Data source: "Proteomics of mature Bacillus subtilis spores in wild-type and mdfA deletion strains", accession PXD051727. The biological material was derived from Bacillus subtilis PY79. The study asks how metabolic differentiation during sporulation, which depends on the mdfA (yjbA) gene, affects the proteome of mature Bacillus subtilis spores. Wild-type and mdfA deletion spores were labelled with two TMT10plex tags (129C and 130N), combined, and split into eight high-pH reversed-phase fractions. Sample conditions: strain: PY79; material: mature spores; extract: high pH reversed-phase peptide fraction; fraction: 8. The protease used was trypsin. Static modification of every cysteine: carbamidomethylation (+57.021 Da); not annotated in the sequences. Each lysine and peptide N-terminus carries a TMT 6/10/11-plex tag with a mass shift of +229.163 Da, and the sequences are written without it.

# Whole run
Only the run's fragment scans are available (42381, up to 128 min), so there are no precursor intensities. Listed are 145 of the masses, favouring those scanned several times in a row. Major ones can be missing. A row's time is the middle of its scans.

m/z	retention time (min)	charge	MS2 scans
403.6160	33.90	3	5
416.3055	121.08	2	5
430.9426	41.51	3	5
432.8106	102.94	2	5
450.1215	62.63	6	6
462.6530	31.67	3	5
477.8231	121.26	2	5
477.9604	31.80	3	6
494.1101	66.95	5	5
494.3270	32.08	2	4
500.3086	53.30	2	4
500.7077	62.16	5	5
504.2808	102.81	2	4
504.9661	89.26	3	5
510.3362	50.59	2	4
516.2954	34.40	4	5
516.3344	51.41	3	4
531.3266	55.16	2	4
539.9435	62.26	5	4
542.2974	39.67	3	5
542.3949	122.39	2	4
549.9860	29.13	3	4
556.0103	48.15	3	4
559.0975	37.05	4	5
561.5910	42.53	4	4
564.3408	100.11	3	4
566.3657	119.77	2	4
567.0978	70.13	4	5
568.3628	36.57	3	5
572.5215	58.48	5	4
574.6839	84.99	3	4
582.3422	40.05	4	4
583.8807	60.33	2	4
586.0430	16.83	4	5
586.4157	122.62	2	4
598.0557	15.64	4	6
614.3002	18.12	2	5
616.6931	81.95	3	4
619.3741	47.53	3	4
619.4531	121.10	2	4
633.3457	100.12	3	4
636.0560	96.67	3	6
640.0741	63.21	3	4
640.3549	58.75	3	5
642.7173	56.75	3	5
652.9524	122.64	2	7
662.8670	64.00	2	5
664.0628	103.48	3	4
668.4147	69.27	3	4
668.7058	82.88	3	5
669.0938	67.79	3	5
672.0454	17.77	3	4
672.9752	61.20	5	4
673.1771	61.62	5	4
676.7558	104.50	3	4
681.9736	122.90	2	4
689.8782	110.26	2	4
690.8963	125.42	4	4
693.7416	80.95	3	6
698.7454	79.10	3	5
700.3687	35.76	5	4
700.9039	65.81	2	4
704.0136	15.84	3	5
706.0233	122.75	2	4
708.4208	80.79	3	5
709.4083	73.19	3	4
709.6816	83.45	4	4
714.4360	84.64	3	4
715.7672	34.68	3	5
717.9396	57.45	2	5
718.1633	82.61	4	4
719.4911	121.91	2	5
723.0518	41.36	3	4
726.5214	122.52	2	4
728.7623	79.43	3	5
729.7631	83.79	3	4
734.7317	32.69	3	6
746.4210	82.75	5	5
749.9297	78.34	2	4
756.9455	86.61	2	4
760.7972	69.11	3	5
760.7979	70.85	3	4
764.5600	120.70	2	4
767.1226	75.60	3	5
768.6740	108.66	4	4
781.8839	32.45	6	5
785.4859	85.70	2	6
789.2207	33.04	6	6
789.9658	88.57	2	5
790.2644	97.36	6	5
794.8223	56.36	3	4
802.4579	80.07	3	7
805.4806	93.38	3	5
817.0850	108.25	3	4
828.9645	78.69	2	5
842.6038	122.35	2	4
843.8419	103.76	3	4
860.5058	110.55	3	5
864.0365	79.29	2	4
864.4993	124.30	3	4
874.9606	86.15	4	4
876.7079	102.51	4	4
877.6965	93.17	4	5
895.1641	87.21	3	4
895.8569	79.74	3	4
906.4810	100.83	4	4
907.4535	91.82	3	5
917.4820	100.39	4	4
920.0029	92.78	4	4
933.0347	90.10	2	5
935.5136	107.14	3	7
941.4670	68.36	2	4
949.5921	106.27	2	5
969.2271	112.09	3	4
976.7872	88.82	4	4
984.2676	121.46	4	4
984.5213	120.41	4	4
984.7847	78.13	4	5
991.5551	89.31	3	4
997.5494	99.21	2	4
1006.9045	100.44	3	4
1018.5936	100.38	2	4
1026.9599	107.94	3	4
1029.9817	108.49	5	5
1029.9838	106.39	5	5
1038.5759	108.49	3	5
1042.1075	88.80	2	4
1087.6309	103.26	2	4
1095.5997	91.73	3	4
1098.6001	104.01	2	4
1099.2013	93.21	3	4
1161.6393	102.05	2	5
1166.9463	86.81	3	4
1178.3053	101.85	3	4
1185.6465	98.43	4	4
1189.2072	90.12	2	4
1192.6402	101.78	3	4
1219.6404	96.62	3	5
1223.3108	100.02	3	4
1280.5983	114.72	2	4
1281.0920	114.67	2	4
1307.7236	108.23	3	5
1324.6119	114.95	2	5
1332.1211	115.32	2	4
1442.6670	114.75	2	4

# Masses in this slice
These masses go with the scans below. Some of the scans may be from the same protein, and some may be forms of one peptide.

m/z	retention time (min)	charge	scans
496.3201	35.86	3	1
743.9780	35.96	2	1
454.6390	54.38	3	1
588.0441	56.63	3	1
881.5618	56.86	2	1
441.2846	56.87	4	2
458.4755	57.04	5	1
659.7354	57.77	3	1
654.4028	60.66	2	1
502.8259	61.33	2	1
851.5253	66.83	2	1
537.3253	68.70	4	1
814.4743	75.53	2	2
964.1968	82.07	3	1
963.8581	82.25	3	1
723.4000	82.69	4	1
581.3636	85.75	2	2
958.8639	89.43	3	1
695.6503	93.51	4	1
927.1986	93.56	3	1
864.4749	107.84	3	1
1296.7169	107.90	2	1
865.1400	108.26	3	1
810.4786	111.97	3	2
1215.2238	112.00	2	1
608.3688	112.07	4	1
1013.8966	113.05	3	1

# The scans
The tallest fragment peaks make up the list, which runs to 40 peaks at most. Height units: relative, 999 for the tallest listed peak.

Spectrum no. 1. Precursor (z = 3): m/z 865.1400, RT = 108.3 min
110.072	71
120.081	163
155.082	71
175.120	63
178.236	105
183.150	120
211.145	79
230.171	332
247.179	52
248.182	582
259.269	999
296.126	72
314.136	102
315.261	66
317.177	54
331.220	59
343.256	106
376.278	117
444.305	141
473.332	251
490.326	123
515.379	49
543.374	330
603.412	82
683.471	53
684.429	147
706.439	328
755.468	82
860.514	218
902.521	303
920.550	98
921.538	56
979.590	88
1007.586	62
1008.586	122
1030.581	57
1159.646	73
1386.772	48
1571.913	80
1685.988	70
What each peak is:
175.120  y1
902.521  y8
1030.581  y9
331.220  b1
444.305  b2
543.374  b3
706.439  b4
860.514  b6
1007.586  b7
515.379  a3
979.590  a7
296.126  internal PTD-18
314.136  internal PTD
120.081  immonium F
230.171  whole tag
1008.586  b7+i
Peptide: TLVYPGFPTDLQQPMTALLTR as its M+2 isotope (80%); else TLVYPGFPTDLQ(deam)QPMTALLTR as its M+1 isotope (5%)
The 1 Da shift has two readings: isotope or deamidation.

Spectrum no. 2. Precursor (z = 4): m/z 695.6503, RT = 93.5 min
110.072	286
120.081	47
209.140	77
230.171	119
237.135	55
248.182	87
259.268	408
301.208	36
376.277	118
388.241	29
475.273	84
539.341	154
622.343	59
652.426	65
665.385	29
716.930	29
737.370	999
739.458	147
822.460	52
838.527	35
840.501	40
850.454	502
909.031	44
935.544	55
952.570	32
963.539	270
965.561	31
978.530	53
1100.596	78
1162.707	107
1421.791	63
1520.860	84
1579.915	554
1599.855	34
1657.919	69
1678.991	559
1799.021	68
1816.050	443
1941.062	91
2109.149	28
What each peak is:
376.277  y1
539.341  y2
652.426  y3
739.458  y4
838.527  y5
952.570  y6
1162.707  y8
716.930  y10^2
1579.915  y11
1678.991  y12
1816.050  y13
301.208  b1
388.241  b2
475.273  b3
622.343  b4
737.370  b5
850.454  b6
963.539  b7
1100.596  b8
1941.062  b15
935.544  y6-17
1799.021  y13-17
1599.855  b12-17
2109.149  b17-18
822.460  a6
209.140  internal HV-28
237.135  internal HV
110.072  immonium H
120.081  immonium F
230.171  whole tag
Peptide: ASSFDLIHVFNRPLNVSLYK as its M+1 isotope (95%)

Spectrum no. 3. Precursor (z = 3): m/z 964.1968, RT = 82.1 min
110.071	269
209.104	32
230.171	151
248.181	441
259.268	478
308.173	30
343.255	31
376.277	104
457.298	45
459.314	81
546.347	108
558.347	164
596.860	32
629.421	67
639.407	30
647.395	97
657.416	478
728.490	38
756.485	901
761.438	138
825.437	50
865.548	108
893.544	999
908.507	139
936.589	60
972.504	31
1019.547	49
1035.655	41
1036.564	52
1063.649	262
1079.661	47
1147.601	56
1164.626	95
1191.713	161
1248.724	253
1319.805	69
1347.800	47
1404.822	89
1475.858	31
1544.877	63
What each peak is:
376.277  y1
825.437  y5
972.504  y6
343.255  b1
457.298  b2
558.347  b3
657.416  b4
756.485  b5
893.544  b6
1063.649  b8
1191.713  b9
1248.724  b10
1347.800  b11
1404.822  b12
1475.858  b13
459.314  y2-64
546.347  y3-64
647.395  y4-64
761.438  y5-64
908.507  y6-64
1036.564  y7-64
1164.626  y8-64
639.407  b4-18
1544.877  b14-18
629.421  a4
728.490  a5
865.548  a6
1035.655  a8
1319.805  a11
209.104  internal HA
308.173  internal VHA
110.071  immonium H
230.171  whole tag
Peptide: LNTVVHAVQGVGASVQQFNTSM(ox)K as its M+1 isotope (98%)

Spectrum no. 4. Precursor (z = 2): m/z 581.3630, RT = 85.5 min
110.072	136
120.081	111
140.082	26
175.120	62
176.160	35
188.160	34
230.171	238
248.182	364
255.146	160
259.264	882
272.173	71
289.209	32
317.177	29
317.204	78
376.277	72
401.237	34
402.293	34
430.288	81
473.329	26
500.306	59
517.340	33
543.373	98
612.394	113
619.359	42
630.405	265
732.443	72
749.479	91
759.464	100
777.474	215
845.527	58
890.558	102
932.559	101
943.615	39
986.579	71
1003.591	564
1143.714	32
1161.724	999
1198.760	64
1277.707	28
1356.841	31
What each peak is:
175.120  y1
272.173  y2
619.359  y5
732.443  y6
845.527  y7
317.204  b1
430.288  b2
543.373  b3
630.405  b4
777.474  b5
890.558  b6
255.146  y2-17
612.394  b4-18
759.464  b5-18
289.209  a1
402.293  a2
749.479  a5
1161.724  parent
120.081  immonium F
230.171  whole tag
Peptide: SILSFLPR (99%)

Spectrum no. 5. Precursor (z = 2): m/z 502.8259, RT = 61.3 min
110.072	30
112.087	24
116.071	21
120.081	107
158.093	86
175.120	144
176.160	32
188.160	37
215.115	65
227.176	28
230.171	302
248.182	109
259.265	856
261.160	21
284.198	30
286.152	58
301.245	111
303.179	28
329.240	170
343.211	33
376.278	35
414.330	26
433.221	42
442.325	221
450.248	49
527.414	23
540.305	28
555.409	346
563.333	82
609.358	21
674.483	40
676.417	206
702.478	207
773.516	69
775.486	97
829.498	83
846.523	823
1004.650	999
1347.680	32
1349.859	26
What each peak is:
175.120  y1
303.179  y3
450.248  y4
563.333  y5
676.417  y6
329.240  b1
442.325  b2
555.409  b3
702.478  b4
773.516  b5
158.093  y1-17
215.115  y2-17
286.152  y3-17
433.221  y4-17
301.245  a1
414.330  a2
527.414  a3
674.483  a4
1004.650  parent
112.087  immonium R-17
120.081  immonium F
230.171  whole tag
Peptide: VILFAGR (99%)

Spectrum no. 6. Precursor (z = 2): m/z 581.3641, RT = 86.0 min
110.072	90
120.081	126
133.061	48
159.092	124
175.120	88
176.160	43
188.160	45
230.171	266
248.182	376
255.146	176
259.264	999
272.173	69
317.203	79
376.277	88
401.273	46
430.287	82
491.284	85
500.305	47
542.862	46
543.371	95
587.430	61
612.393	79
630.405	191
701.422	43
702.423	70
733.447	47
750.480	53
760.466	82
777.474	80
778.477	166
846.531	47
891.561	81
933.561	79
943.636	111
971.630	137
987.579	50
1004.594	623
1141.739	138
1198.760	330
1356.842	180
The same precursor as scan 4. The peaks in common include scan 4's b1, b2, b3, b4, b5, y1 and y2.
What each peak is:
175.120  y1
272.173  y2
317.203  b1
430.287  b2
543.371  b3
630.405  b4
777.474  b5
255.146  y2-17
612.393  b4-18
120.081  immonium F
230.171  whole tag
Peptide: SILSFLPR (99%)

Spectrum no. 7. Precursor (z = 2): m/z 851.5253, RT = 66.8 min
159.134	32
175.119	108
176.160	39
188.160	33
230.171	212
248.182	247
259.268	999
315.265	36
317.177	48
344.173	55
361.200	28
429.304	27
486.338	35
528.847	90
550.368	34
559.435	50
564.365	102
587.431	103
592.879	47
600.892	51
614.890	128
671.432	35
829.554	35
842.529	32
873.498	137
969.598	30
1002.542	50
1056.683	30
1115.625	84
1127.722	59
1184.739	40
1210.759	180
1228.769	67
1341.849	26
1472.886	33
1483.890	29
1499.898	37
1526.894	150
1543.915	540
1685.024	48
What each peak is:
175.119  y1
361.200  y2
873.498  y8
1002.542  y9
1115.625  y10
587.431  b1
829.554  b3
1056.683  b6
528.847  b6^2
1127.722  b7
564.365  b7^2
1228.769  b8
614.890  b8^2
1341.849  b9
671.432  b9^2
344.173  y2-17
1210.759  b8-18
559.435  a1
842.529  parent-18^2
230.171  whole tag
Peptide: KLEGLGATIWR (99%)

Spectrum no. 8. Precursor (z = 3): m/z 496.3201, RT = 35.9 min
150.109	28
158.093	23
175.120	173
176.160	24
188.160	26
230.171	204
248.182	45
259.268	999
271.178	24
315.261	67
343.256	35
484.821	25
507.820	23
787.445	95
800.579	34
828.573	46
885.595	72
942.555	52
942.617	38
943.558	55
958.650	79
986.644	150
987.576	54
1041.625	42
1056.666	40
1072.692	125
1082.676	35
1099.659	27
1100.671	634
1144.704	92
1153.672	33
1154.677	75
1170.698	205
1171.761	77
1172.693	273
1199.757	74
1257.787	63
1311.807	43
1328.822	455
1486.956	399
What each peak is:
175.120  y1
787.445  y8
1144.704  y9
343.256  b1
828.573  b4
885.595  b5
986.644  b6
1199.757  b8
158.093  y1-17
271.178  y2-17
484.821  b6-18^2
1082.676  b7-18
315.261  a1
800.579  a4
958.650  a6
1171.761  a8
1486.956  parent
230.171  whole tag
Peptide: IKGAGTNVIR (99%)

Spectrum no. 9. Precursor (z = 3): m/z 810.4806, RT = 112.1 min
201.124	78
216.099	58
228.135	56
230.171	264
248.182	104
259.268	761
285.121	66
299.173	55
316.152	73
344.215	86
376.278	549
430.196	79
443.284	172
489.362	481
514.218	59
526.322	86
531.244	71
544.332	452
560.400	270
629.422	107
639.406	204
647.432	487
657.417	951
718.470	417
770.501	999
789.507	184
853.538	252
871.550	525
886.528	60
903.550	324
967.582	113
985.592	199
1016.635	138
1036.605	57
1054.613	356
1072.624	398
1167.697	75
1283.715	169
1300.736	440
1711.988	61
What each peak is:
376.278  y1
489.362  y2
560.400  y3
647.432  y4
718.470  y5
789.507  y6
903.550  y7
1016.635  y8
344.215  b1
443.284  b2
544.332  b3
657.417  b4
770.501  b5
871.550  b6
985.592  b7
1072.624  b8
1300.736  b10
1711.988  b14
629.422  y4-18
886.528  y7-17
526.322  b3-18
639.406  b4-18
853.538  b6-18
967.582  b7-18
1054.613  b8-18
1167.697  b9-18
1283.715  b10-17
201.124  internal VT
216.099  internal TN
228.135  internal IN
299.173  internal INA
316.152  internal SLD
430.196  internal NSLD
230.171  whole tag
Peptide: NVTILTNSLDIINAASALK (99%)

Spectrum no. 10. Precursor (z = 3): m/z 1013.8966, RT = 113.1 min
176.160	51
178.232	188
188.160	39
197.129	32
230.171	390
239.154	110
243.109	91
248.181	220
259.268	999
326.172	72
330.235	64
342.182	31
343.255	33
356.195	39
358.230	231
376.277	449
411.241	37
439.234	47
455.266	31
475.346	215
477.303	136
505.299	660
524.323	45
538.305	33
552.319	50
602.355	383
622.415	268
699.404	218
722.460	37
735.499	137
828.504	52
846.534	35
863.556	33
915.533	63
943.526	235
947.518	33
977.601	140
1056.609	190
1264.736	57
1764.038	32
What each peak is:
376.277  y1
475.346  y2
622.415  y3
735.499  y4
863.556  y5
977.601  y6
358.230  b1
505.299  b2
602.355  b3
699.404  b4
943.526  b6
1056.609  b7
846.534  y5-17
330.235  a1
477.303  a2
915.533  a6
243.109  internal QN
342.182  internal FPP
356.195  internal INQ
439.234  internal FPPP
455.266  internal PPFL
552.319  internal PPPFL
230.171  whole tag
Peptide: QFPPPFLTQNFDLSSINQLFVK as its M+1 isotope (90%); else QFPPPFLTQN(deam)FDLSSINQLFVK (5%)
The 1 Da shift has two readings: isotope or deamidation.

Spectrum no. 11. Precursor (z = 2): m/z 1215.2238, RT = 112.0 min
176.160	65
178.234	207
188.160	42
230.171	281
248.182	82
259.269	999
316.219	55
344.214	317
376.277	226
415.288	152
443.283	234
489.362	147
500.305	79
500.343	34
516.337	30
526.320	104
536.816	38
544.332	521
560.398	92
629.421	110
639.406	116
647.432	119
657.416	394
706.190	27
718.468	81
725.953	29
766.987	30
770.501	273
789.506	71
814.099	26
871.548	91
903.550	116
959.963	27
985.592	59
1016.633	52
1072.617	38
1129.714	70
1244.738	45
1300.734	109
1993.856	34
The same neutral mass as scan 9, at another charge and at about the same time. Shared peaks include scan 9's y1, y2, y3, y4, y5, y6, y7 and y8.
What each peak is:
376.277  y1
489.362  y2
560.398  y3
647.432  y4
718.468  y5
789.506  y6
903.550  y7
1016.633  y8
1129.714  y9
1244.738  y10
344.214  b1
443.283  b2
544.332  b3
657.416  b4
770.501  b5
871.548  b6
985.592  b7
1072.617  b8
1300.734  b10
629.421  y4-18
526.320  b3-18
639.406  b4-18
316.219  a1
415.288  a2
516.337  a3
230.171  whole tag
Peptide: NVTILTNSLDIINAASALK (99%)

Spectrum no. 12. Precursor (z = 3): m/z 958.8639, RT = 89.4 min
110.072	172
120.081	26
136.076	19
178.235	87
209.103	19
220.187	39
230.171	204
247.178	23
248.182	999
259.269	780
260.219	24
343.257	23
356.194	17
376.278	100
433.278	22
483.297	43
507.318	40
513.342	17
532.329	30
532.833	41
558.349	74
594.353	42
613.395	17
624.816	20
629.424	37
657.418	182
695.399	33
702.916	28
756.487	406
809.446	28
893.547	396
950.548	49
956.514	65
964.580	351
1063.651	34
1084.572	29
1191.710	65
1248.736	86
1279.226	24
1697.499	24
What each peak is:
376.278  y1
507.318  y2
594.353  y3
695.399  y4
809.446  y5
956.514  y6
1084.572  y7
343.257  b1
558.349  b3
657.418  b4
756.487  b5
893.547  b6
964.580  b7
1063.651  b8
532.329  b8^2
1191.710  b9
1248.736  b10
702.916  b12^2
950.548  b17-18^2
629.424  a4
209.103  internal HA
356.194  internal VQQ
110.072  immonium H
120.081  immonium F
230.171  whole tag
532.833  b8^2+i
Peptide: LNTVVHAVQGVGASVQQFNTSMK as its M+1 isotope (98%)

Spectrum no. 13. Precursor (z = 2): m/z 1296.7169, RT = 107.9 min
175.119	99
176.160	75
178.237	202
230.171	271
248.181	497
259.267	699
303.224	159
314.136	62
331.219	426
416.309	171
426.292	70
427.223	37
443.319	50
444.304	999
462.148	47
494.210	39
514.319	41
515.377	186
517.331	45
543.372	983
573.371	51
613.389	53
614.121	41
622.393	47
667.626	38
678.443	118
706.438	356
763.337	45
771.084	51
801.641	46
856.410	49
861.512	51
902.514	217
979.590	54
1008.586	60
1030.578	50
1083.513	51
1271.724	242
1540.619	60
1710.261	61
What each peak is:
175.119  y1
573.371  y5
902.514  y8
1030.578  y9
1271.724  y11
331.219  b1
444.304  b2
543.372  b3
706.438  b4
426.292  b2-18
303.224  a1
416.309  a2
515.377  a3
678.443  a4
314.136  internal PTD
427.223  internal PTDL
230.171  whole tag
Peptide: TLVYPGFPTDLQQPMTALLTR as its M+1 isotope (90%)

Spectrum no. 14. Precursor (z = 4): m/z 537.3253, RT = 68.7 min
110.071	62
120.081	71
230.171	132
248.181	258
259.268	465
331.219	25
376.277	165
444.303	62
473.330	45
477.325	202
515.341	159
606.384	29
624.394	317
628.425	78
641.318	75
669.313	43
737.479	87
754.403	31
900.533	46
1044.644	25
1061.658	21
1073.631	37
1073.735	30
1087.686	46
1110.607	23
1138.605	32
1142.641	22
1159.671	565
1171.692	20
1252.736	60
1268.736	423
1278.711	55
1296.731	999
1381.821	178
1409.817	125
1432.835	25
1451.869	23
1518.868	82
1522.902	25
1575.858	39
What each peak is:
376.277  y1
477.325  y2
624.394  y3
737.479  y4
1518.868  y10
331.219  b1
444.303  b2
515.341  b3
628.425  b4
1044.644  b7
1159.671  b8
1296.731  b9
1409.817  b10
1522.902  b11
606.384  y3-18
1142.641  b8-17
1278.711  b9-18
1268.736  a9
1381.821  a10
669.313  internal PYRDH
110.071  immonium H
120.081  immonium F
230.171  whole tag
Peptide: TLALPYRDHIIFTK (99%)

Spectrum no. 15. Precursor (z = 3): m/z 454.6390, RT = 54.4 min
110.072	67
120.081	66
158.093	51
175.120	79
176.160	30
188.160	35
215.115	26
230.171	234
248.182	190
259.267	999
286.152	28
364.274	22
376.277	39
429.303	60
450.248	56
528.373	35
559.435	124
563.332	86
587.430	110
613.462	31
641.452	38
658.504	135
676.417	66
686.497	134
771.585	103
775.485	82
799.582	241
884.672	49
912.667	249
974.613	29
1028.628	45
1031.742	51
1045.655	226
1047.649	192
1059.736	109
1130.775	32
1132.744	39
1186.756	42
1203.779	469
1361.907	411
Compared with scan 5, the neutral mass is about 357.26 Da heavier. The peaks in common include scan 5's y1, y4, y5 and y6. Moved by the same mass: scan 5's b1 to 686.497 (b2 here), b2 to 799.582 (b3 here), b3 to 912.667 (b4 here), b4 to 1059.736 (b5 here), b5 to 1130.775 (b6 here).
What each peak is:
175.120  y1
450.248  y4
563.332  y5
676.417  y6
775.485  y7
587.430  b1
686.497  b2
799.582  b3
912.667  b4
1059.736  b5
1130.775  b6
158.093  y1-17
215.115  y2-17
286.152  y3-17
559.435  a1
658.504  a2
771.585  a3
884.672  a4
1031.742  a5
1361.907  parent
120.081  immonium F
230.171  whole tag
Peptide: KVILFAGR (99%)

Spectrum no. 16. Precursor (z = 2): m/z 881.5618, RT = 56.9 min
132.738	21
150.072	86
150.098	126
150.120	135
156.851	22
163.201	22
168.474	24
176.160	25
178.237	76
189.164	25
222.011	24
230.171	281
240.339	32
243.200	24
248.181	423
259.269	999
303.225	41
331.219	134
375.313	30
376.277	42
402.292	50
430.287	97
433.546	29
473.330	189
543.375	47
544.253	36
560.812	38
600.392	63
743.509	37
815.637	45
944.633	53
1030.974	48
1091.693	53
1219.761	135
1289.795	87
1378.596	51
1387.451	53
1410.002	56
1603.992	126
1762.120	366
What each peak is:
376.277  y1
473.330  y2
944.633  y5
1091.693  y6
1219.761  y8
331.219  b1
430.287  b2
543.375  b3
600.392  b4
1289.795  b9
303.225  a1
402.292  a2
1762.120  parent
230.171  whole tag
Peptide: TVLGAFGGKPK (99%)

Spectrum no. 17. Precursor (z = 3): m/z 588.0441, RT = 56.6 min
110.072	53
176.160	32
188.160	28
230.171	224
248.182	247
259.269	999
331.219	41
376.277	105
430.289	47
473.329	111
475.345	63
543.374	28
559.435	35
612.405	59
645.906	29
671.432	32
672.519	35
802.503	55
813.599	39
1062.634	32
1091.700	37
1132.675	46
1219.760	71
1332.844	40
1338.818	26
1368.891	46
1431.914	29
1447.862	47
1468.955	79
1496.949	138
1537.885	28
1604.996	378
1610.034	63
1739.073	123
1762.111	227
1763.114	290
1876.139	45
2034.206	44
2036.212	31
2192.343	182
Same neutral mass as scan 16, at another charge and at about the same time. The peaks in common include scan 16's b1, b2, b3, y1, y2, y6 and y8.
What each peak is:
376.277  y1
473.329  y2
1091.700  y6
1219.760  y8
1332.844  y9
1431.914  y10
331.219  b1
430.289  b2
543.374  b3
671.432  b5
230.171  whole tag
Peptide: TVLGAFGGKPK (90%)

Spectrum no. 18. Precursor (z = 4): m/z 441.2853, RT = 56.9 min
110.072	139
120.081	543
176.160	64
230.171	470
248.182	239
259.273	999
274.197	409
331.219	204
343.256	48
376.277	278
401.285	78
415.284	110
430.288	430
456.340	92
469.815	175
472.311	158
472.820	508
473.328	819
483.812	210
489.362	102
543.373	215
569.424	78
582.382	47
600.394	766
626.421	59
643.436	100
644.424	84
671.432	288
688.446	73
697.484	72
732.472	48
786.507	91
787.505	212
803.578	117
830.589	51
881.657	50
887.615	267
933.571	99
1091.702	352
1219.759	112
The same neutral mass as scan 17, in a different charge state and at about the same time. Recurring here: that scan's b1, b2, b3, b5, y1, y2, y6 and y8.
What each peak is:
376.277  y1
473.328  y2
830.589  y3
887.615  y4
472.820  y5^2
1091.702  y6
1219.759  y8
331.219  b1
430.288  b2
543.373  b3
600.394  b4
671.432  b5
582.382  b4-18
643.436  a5
472.311  internal GGK
120.081  immonium F
230.171  whole tag
Peptide: TVLGAFGGKPK (99%)

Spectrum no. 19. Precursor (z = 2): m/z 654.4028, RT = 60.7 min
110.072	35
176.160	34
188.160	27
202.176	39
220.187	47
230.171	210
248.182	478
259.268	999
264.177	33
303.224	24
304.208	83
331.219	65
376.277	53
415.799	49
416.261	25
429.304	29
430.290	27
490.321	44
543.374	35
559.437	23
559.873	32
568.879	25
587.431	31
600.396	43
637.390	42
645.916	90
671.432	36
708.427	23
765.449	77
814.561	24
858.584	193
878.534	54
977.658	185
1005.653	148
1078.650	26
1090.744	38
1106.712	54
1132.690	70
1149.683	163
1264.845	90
Relative to scan 16, this peptide measures about 454.32 Da lighter. The peaks in common include scan 16's b1, b2, b3, b4 and y1. Moved by the same mass: that scan's y5 to 490.321 (y3 here), y6 to 637.390 (y4 here), y8 to 765.449 (y6 here).
What each peak is:
376.277  y1
490.321  y3
637.390  y4
708.427  y5
765.449  y6
878.534  y7
331.219  b1
430.290  b2
543.374  b3
600.396  b4
671.432  b5
303.224  a1
230.171  whole tag
Peptide: TVLGAFGGK (90%)

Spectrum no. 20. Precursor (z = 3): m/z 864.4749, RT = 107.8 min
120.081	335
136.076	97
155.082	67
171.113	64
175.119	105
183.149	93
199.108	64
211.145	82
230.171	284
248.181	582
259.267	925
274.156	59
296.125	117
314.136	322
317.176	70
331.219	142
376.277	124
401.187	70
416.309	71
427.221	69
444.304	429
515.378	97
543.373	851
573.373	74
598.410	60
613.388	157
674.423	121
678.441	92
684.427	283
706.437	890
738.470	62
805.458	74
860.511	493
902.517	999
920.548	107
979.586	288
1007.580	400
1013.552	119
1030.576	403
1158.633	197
What each peak is:
175.119  y1
573.373  y5
674.423  y6
805.458  y7
902.517  y8
1030.576  y9
1158.633  y10
331.219  b1
444.304  b2
543.373  b3
706.437  b4
860.511  b6
1007.580  b7
1013.552  y9-17
416.309  a2
515.378  a3
678.441  a4
979.586  a7
155.082  internal PG
171.113  internal PT-28
199.108  internal PT
296.125  internal PTD-18
314.136  internal PTD
401.187  internal PMTA
427.221  internal PTDL
120.081  immonium F
136.076  immonium Y
230.171  whole tag
Peptide: TLVYPGFPTDLQQPMTALLTR (99%)

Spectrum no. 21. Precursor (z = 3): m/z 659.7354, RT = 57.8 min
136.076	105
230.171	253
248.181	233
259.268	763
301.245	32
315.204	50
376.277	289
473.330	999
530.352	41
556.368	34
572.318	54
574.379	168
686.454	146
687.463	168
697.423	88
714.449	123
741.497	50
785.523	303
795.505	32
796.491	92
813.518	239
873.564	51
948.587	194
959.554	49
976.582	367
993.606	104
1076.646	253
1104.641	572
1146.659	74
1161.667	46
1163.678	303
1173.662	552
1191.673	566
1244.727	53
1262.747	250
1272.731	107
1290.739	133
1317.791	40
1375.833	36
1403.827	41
What each peak is:
376.277  y1
473.330  y2
574.379  y3
687.463  y4
873.564  y6
714.449  b4
813.518  b5
976.582  b6
1104.641  b7
1191.673  b8
1290.739  b9
1403.827  b10
556.368  y3-18
697.423  b4-17
795.505  b5-18
796.491  b5-17
959.554  b6-17
1173.662  b8-18
1272.731  b9-18
686.454  a4
785.523  a5
948.587  a6
1076.646  a7
1163.678  a8
1262.747  a9
1375.833  a10
136.076  immonium Y
230.171  whole tag
Peptide: RLNTVYQSVLTPK (99%)

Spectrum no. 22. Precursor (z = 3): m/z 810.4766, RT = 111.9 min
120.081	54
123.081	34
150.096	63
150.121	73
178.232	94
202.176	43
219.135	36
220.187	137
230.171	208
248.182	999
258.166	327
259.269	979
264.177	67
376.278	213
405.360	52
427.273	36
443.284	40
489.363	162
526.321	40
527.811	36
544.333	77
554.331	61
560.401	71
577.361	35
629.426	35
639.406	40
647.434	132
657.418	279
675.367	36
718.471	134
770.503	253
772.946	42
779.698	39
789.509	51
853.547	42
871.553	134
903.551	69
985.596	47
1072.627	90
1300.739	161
Same precursor as scan 9 and at about the same time. Recurring here: that scan's b10, y1, y2, y3, y4, y5, y6 and y7.
What each peak is:
376.278  y1
489.363  y2
560.401  y3
647.434  y4
718.471  y5
789.509  y6
903.551  y7
443.284  b2
544.333  b3
657.418  b4
770.503  b5
871.553  b6
985.596  b7
1072.627  b8
1300.739  b10
629.426  y4-18
526.321  b3-18
639.406  b4-18
853.547  b6-18
230.171  whole tag
Peptide: NVTILTNSLDIINAASALK (90%)

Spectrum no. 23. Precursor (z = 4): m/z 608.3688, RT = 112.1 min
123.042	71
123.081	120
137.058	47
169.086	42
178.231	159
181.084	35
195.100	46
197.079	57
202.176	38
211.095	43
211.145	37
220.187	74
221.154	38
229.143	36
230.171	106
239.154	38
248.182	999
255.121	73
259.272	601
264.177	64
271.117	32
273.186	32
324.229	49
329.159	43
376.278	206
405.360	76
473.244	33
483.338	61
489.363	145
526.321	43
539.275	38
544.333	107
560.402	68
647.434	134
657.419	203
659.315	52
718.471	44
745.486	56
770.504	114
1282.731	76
What each peak is:
376.278  y1
489.363  y2
560.402  y3
647.434  y4
718.471  y5
544.333  b3
657.419  b4
770.504  b5
526.321  b3-18
1282.731  b10-18
230.171  whole tag
Peptide: NVTILTNSLDIINAASALK as its M+1 isotope (85%)

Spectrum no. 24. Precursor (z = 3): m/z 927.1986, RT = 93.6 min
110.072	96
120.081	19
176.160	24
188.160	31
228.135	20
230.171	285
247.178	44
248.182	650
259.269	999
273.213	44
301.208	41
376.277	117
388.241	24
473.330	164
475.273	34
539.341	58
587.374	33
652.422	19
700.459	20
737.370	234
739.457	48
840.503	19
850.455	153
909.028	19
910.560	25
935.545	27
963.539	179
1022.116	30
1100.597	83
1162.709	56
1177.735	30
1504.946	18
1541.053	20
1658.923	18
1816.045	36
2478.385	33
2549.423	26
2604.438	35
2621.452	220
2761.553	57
What each peak is:
376.277  y1
539.341  y2
652.422  y3
739.457  y4
1162.709  y8
1816.045  y13
2478.385  y19
301.208  b1
388.241  b2
475.273  b3
737.370  b5
850.455  b6
963.539  b7
1100.597  b8
935.545  y6-17
273.213  a1
110.072  immonium H
120.081  immonium F
230.171  whole tag
Peptide: ASSFDLIHVFNRPLNVSLYK as its M+1 isotope (85%); else ASSFDLIHVFN(deam)RPLNVSLYK (15%)
The 1 Da shift has two readings: isotope or deamidation.

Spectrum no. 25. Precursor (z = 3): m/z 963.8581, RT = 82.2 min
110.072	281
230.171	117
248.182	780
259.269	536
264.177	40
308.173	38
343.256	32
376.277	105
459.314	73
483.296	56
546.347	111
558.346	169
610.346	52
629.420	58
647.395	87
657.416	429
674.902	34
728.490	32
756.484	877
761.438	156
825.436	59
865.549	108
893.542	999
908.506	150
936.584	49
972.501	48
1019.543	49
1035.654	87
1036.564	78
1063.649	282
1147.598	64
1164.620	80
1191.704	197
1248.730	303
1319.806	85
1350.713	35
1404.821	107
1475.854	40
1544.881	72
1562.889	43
What each peak is:
376.277  y1
610.346  y3
825.436  y5
972.501  y6
343.256  b1
558.346  b3
657.416  b4
756.484  b5
893.542  b6
1063.649  b8
1191.704  b9
1248.730  b10
1404.821  b12
1475.854  b13
1562.889  b14
459.314  y2-64
546.347  y3-64
647.395  y4-64
761.438  y5-64
908.506  y6-64
1036.564  y7-64
1164.620  y8-64
1544.881  b14-18
629.420  a4
728.490  a5
865.549  a6
1035.654  a8
308.173  internal VHA
110.072  immonium H
230.171  whole tag
Peptide: LNTVVHAVQGVGASVQQFNTSM(ox)K (99%)

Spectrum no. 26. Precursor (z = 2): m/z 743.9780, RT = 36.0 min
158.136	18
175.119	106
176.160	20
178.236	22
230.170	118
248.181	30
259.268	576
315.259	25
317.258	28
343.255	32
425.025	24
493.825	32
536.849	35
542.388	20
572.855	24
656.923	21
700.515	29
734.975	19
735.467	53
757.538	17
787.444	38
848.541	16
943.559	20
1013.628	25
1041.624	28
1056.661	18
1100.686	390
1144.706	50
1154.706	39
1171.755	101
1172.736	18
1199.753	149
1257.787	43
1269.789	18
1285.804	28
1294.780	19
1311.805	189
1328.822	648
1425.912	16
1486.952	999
Same neutral mass as scan 8, in a different charge state and at about the same time. Shared peaks include scan 8's b1, b8, y1, y8 and y9.
What each peak is:
175.119  y1
787.444  y8
1144.706  y9
572.855  y9^2
343.255  b1
700.515  b2
757.538  b3
493.825  b6^2
1100.686  b7
1199.753  b8
656.923  b9^2
315.259  a1
1171.755  a8
734.975  parent-18^2
735.467  parent-17^2
1486.952  parent
230.170  whole tag
Peptide: IKGAGTNVIR (99%)

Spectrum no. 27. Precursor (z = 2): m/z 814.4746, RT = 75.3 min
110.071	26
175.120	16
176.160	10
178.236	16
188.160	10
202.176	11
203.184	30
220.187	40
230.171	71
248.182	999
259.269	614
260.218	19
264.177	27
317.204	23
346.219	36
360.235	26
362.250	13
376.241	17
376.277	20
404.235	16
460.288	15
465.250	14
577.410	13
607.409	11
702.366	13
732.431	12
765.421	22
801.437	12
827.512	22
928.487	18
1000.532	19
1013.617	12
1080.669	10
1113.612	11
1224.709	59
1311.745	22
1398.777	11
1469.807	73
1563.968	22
What each peak is:
175.120  y1
827.512  y9
1013.617  y11
1224.709  y13
1311.745  y14
317.204  b1
404.235  b2
702.366  b5
801.437  b6
1000.532  b9
1113.612  b10
376.241  a2
230.171  whole tag
Peptide: SSPNSVAGALAGVLR (90%)

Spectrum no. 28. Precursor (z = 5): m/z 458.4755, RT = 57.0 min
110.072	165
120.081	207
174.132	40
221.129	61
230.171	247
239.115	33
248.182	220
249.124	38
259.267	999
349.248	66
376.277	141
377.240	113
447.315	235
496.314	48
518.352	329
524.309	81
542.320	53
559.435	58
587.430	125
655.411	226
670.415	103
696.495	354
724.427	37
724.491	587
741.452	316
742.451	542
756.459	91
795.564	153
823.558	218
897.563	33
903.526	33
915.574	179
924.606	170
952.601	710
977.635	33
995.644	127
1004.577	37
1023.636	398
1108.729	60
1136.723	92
What each peak is:
376.277  y1
447.315  y2
518.352  y3
655.411  y4
756.459  y5
903.526  y6
1004.577  y7
587.430  b1
724.491  b2
823.558  b3
952.601  b4
1023.636  b5
1136.723  b6
559.435  a1
696.495  a2
795.564  a3
924.606  a4
995.644  a5
1108.729  a6
221.129  internal FT-28
239.115  internal TH
249.124  internal FT
110.072  immonium H
120.081  immonium F
230.171  whole tag
Peptide: KHVEALFTFTHAAK as its M+1 isotope (99%)

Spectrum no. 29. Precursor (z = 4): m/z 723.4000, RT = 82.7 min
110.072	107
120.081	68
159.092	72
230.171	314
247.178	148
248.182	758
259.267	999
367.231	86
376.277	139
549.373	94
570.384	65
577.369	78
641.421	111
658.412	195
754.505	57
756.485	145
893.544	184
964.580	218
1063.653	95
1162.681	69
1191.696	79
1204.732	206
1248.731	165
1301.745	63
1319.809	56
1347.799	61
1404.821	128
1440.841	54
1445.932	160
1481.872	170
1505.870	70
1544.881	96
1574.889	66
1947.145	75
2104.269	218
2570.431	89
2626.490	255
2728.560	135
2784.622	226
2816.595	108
What each peak is:
376.277  y1
756.485  b5
893.544  b6
964.580  b7
1063.653  b8
1248.731  b10
1347.799  b11
1404.821  b12
1544.881  b14-18
1319.809  a11
110.072  immonium H
120.081  immonium F
230.171  whole tag
Peptide: LNTVVHAVQGVGASVQQFNTSM(ox)K as its M+1 isotope (85%)

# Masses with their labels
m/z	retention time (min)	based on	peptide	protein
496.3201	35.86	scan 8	IKGAGTNVIR	murAB
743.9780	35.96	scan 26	IKGAGTNVIR	murAB
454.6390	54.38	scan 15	KVILFAGR	ytcC
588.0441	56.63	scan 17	TVLGAFGGKPK	yqcF
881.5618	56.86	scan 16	TVLGAFGGKPK	yqcF
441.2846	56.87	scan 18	TVLGAFGGKPK	yqcF
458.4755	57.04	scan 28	KHVEALFTFTHAAK as its M+1 isotope	ytcC
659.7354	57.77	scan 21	RLNTVYQSVLTPK	ytcC
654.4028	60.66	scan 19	TVLGAFGGK	yqcF
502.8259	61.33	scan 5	VILFAGR	ytcC
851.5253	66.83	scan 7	KLEGLGATIWR	murAB
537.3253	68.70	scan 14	TLALPYRDHIIFTK	ytcC
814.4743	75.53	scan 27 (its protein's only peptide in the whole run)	SSPNSVAGALAGVLR	spoVS (rests on one peptide)
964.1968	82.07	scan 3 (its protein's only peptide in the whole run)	LNTVVHAVQGVGASVQQFNTSM(ox)K as its M+1 isotope	ytxG (rests on one peptide)
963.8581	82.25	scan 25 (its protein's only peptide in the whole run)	LNTVVHAVQGVGASVQQFNTSM(ox)K	ytxG (rests on one peptide)
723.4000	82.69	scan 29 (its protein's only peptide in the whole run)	LNTVVHAVQGVGASVQQFNTSM(ox)K as its M+1 isotope	ytxG (rests on one peptide)
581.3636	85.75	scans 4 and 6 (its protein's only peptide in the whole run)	SILSFLPR	kipR (rests on one peptide)
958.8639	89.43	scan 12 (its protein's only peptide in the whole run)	LNTVVHAVQGVGASVQQFNTSMK as its M+1 isotope	ytxG (rests on one peptide)
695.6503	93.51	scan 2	ASSFDLIHVFNRPLNVSLYK as its M+1 isotope	ytcC
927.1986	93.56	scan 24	ASSFDLIHVFNRPLNVSLYK as its M+1 isotope	ytcC
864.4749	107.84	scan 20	TLVYPGFPTDLQQPMTALLTR	murAB
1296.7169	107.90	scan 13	TLVYPGFPTDLQQPMTALLTR as its M+1 isotope	murAB
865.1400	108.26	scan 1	TLVYPGFPTDLQQPMTALLTR as its M+2 isotope (uncertain)	murAB
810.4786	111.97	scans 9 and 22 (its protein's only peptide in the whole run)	NVTILTNSLDIINAASALK	iolR (rests on one peptide)
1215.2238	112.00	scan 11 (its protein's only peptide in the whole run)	NVTILTNSLDIINAASALK	iolR (rests on one peptide)
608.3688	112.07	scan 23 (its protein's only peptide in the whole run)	NVTILTNSLDIINAASALK as its M+1 isotope	iolR (rests on one peptide)
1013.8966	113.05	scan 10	QFPPPFLTQNFDLSSINQLFVK as its M+1 isotope	ytcC

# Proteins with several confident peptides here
- Scans 1, 7, 8, 13, 20 and 26: 3 peptides of UDP-N-acetylglucosamine 1-carboxyvinyltransferase 2 (murAB, P19670). These scans cover residues 205-214, 296-316 and 405-415 of its 429 residues.
- Scans 2, 5, 10, 14, 15, 21, 24 and 28: 7 peptides of Putative glycosyltransferase YtcC (ytcC, O34413). These scans cover residues 77-96, 192-199, 247-260, 354-380 and 383-404 of its 407 residues.
- Scans 16, 17, 18 and 19: 2 peptides of Immunity protein YqcF (yqcF, P45941). These scans cover residues 13-23 of its 192 residues.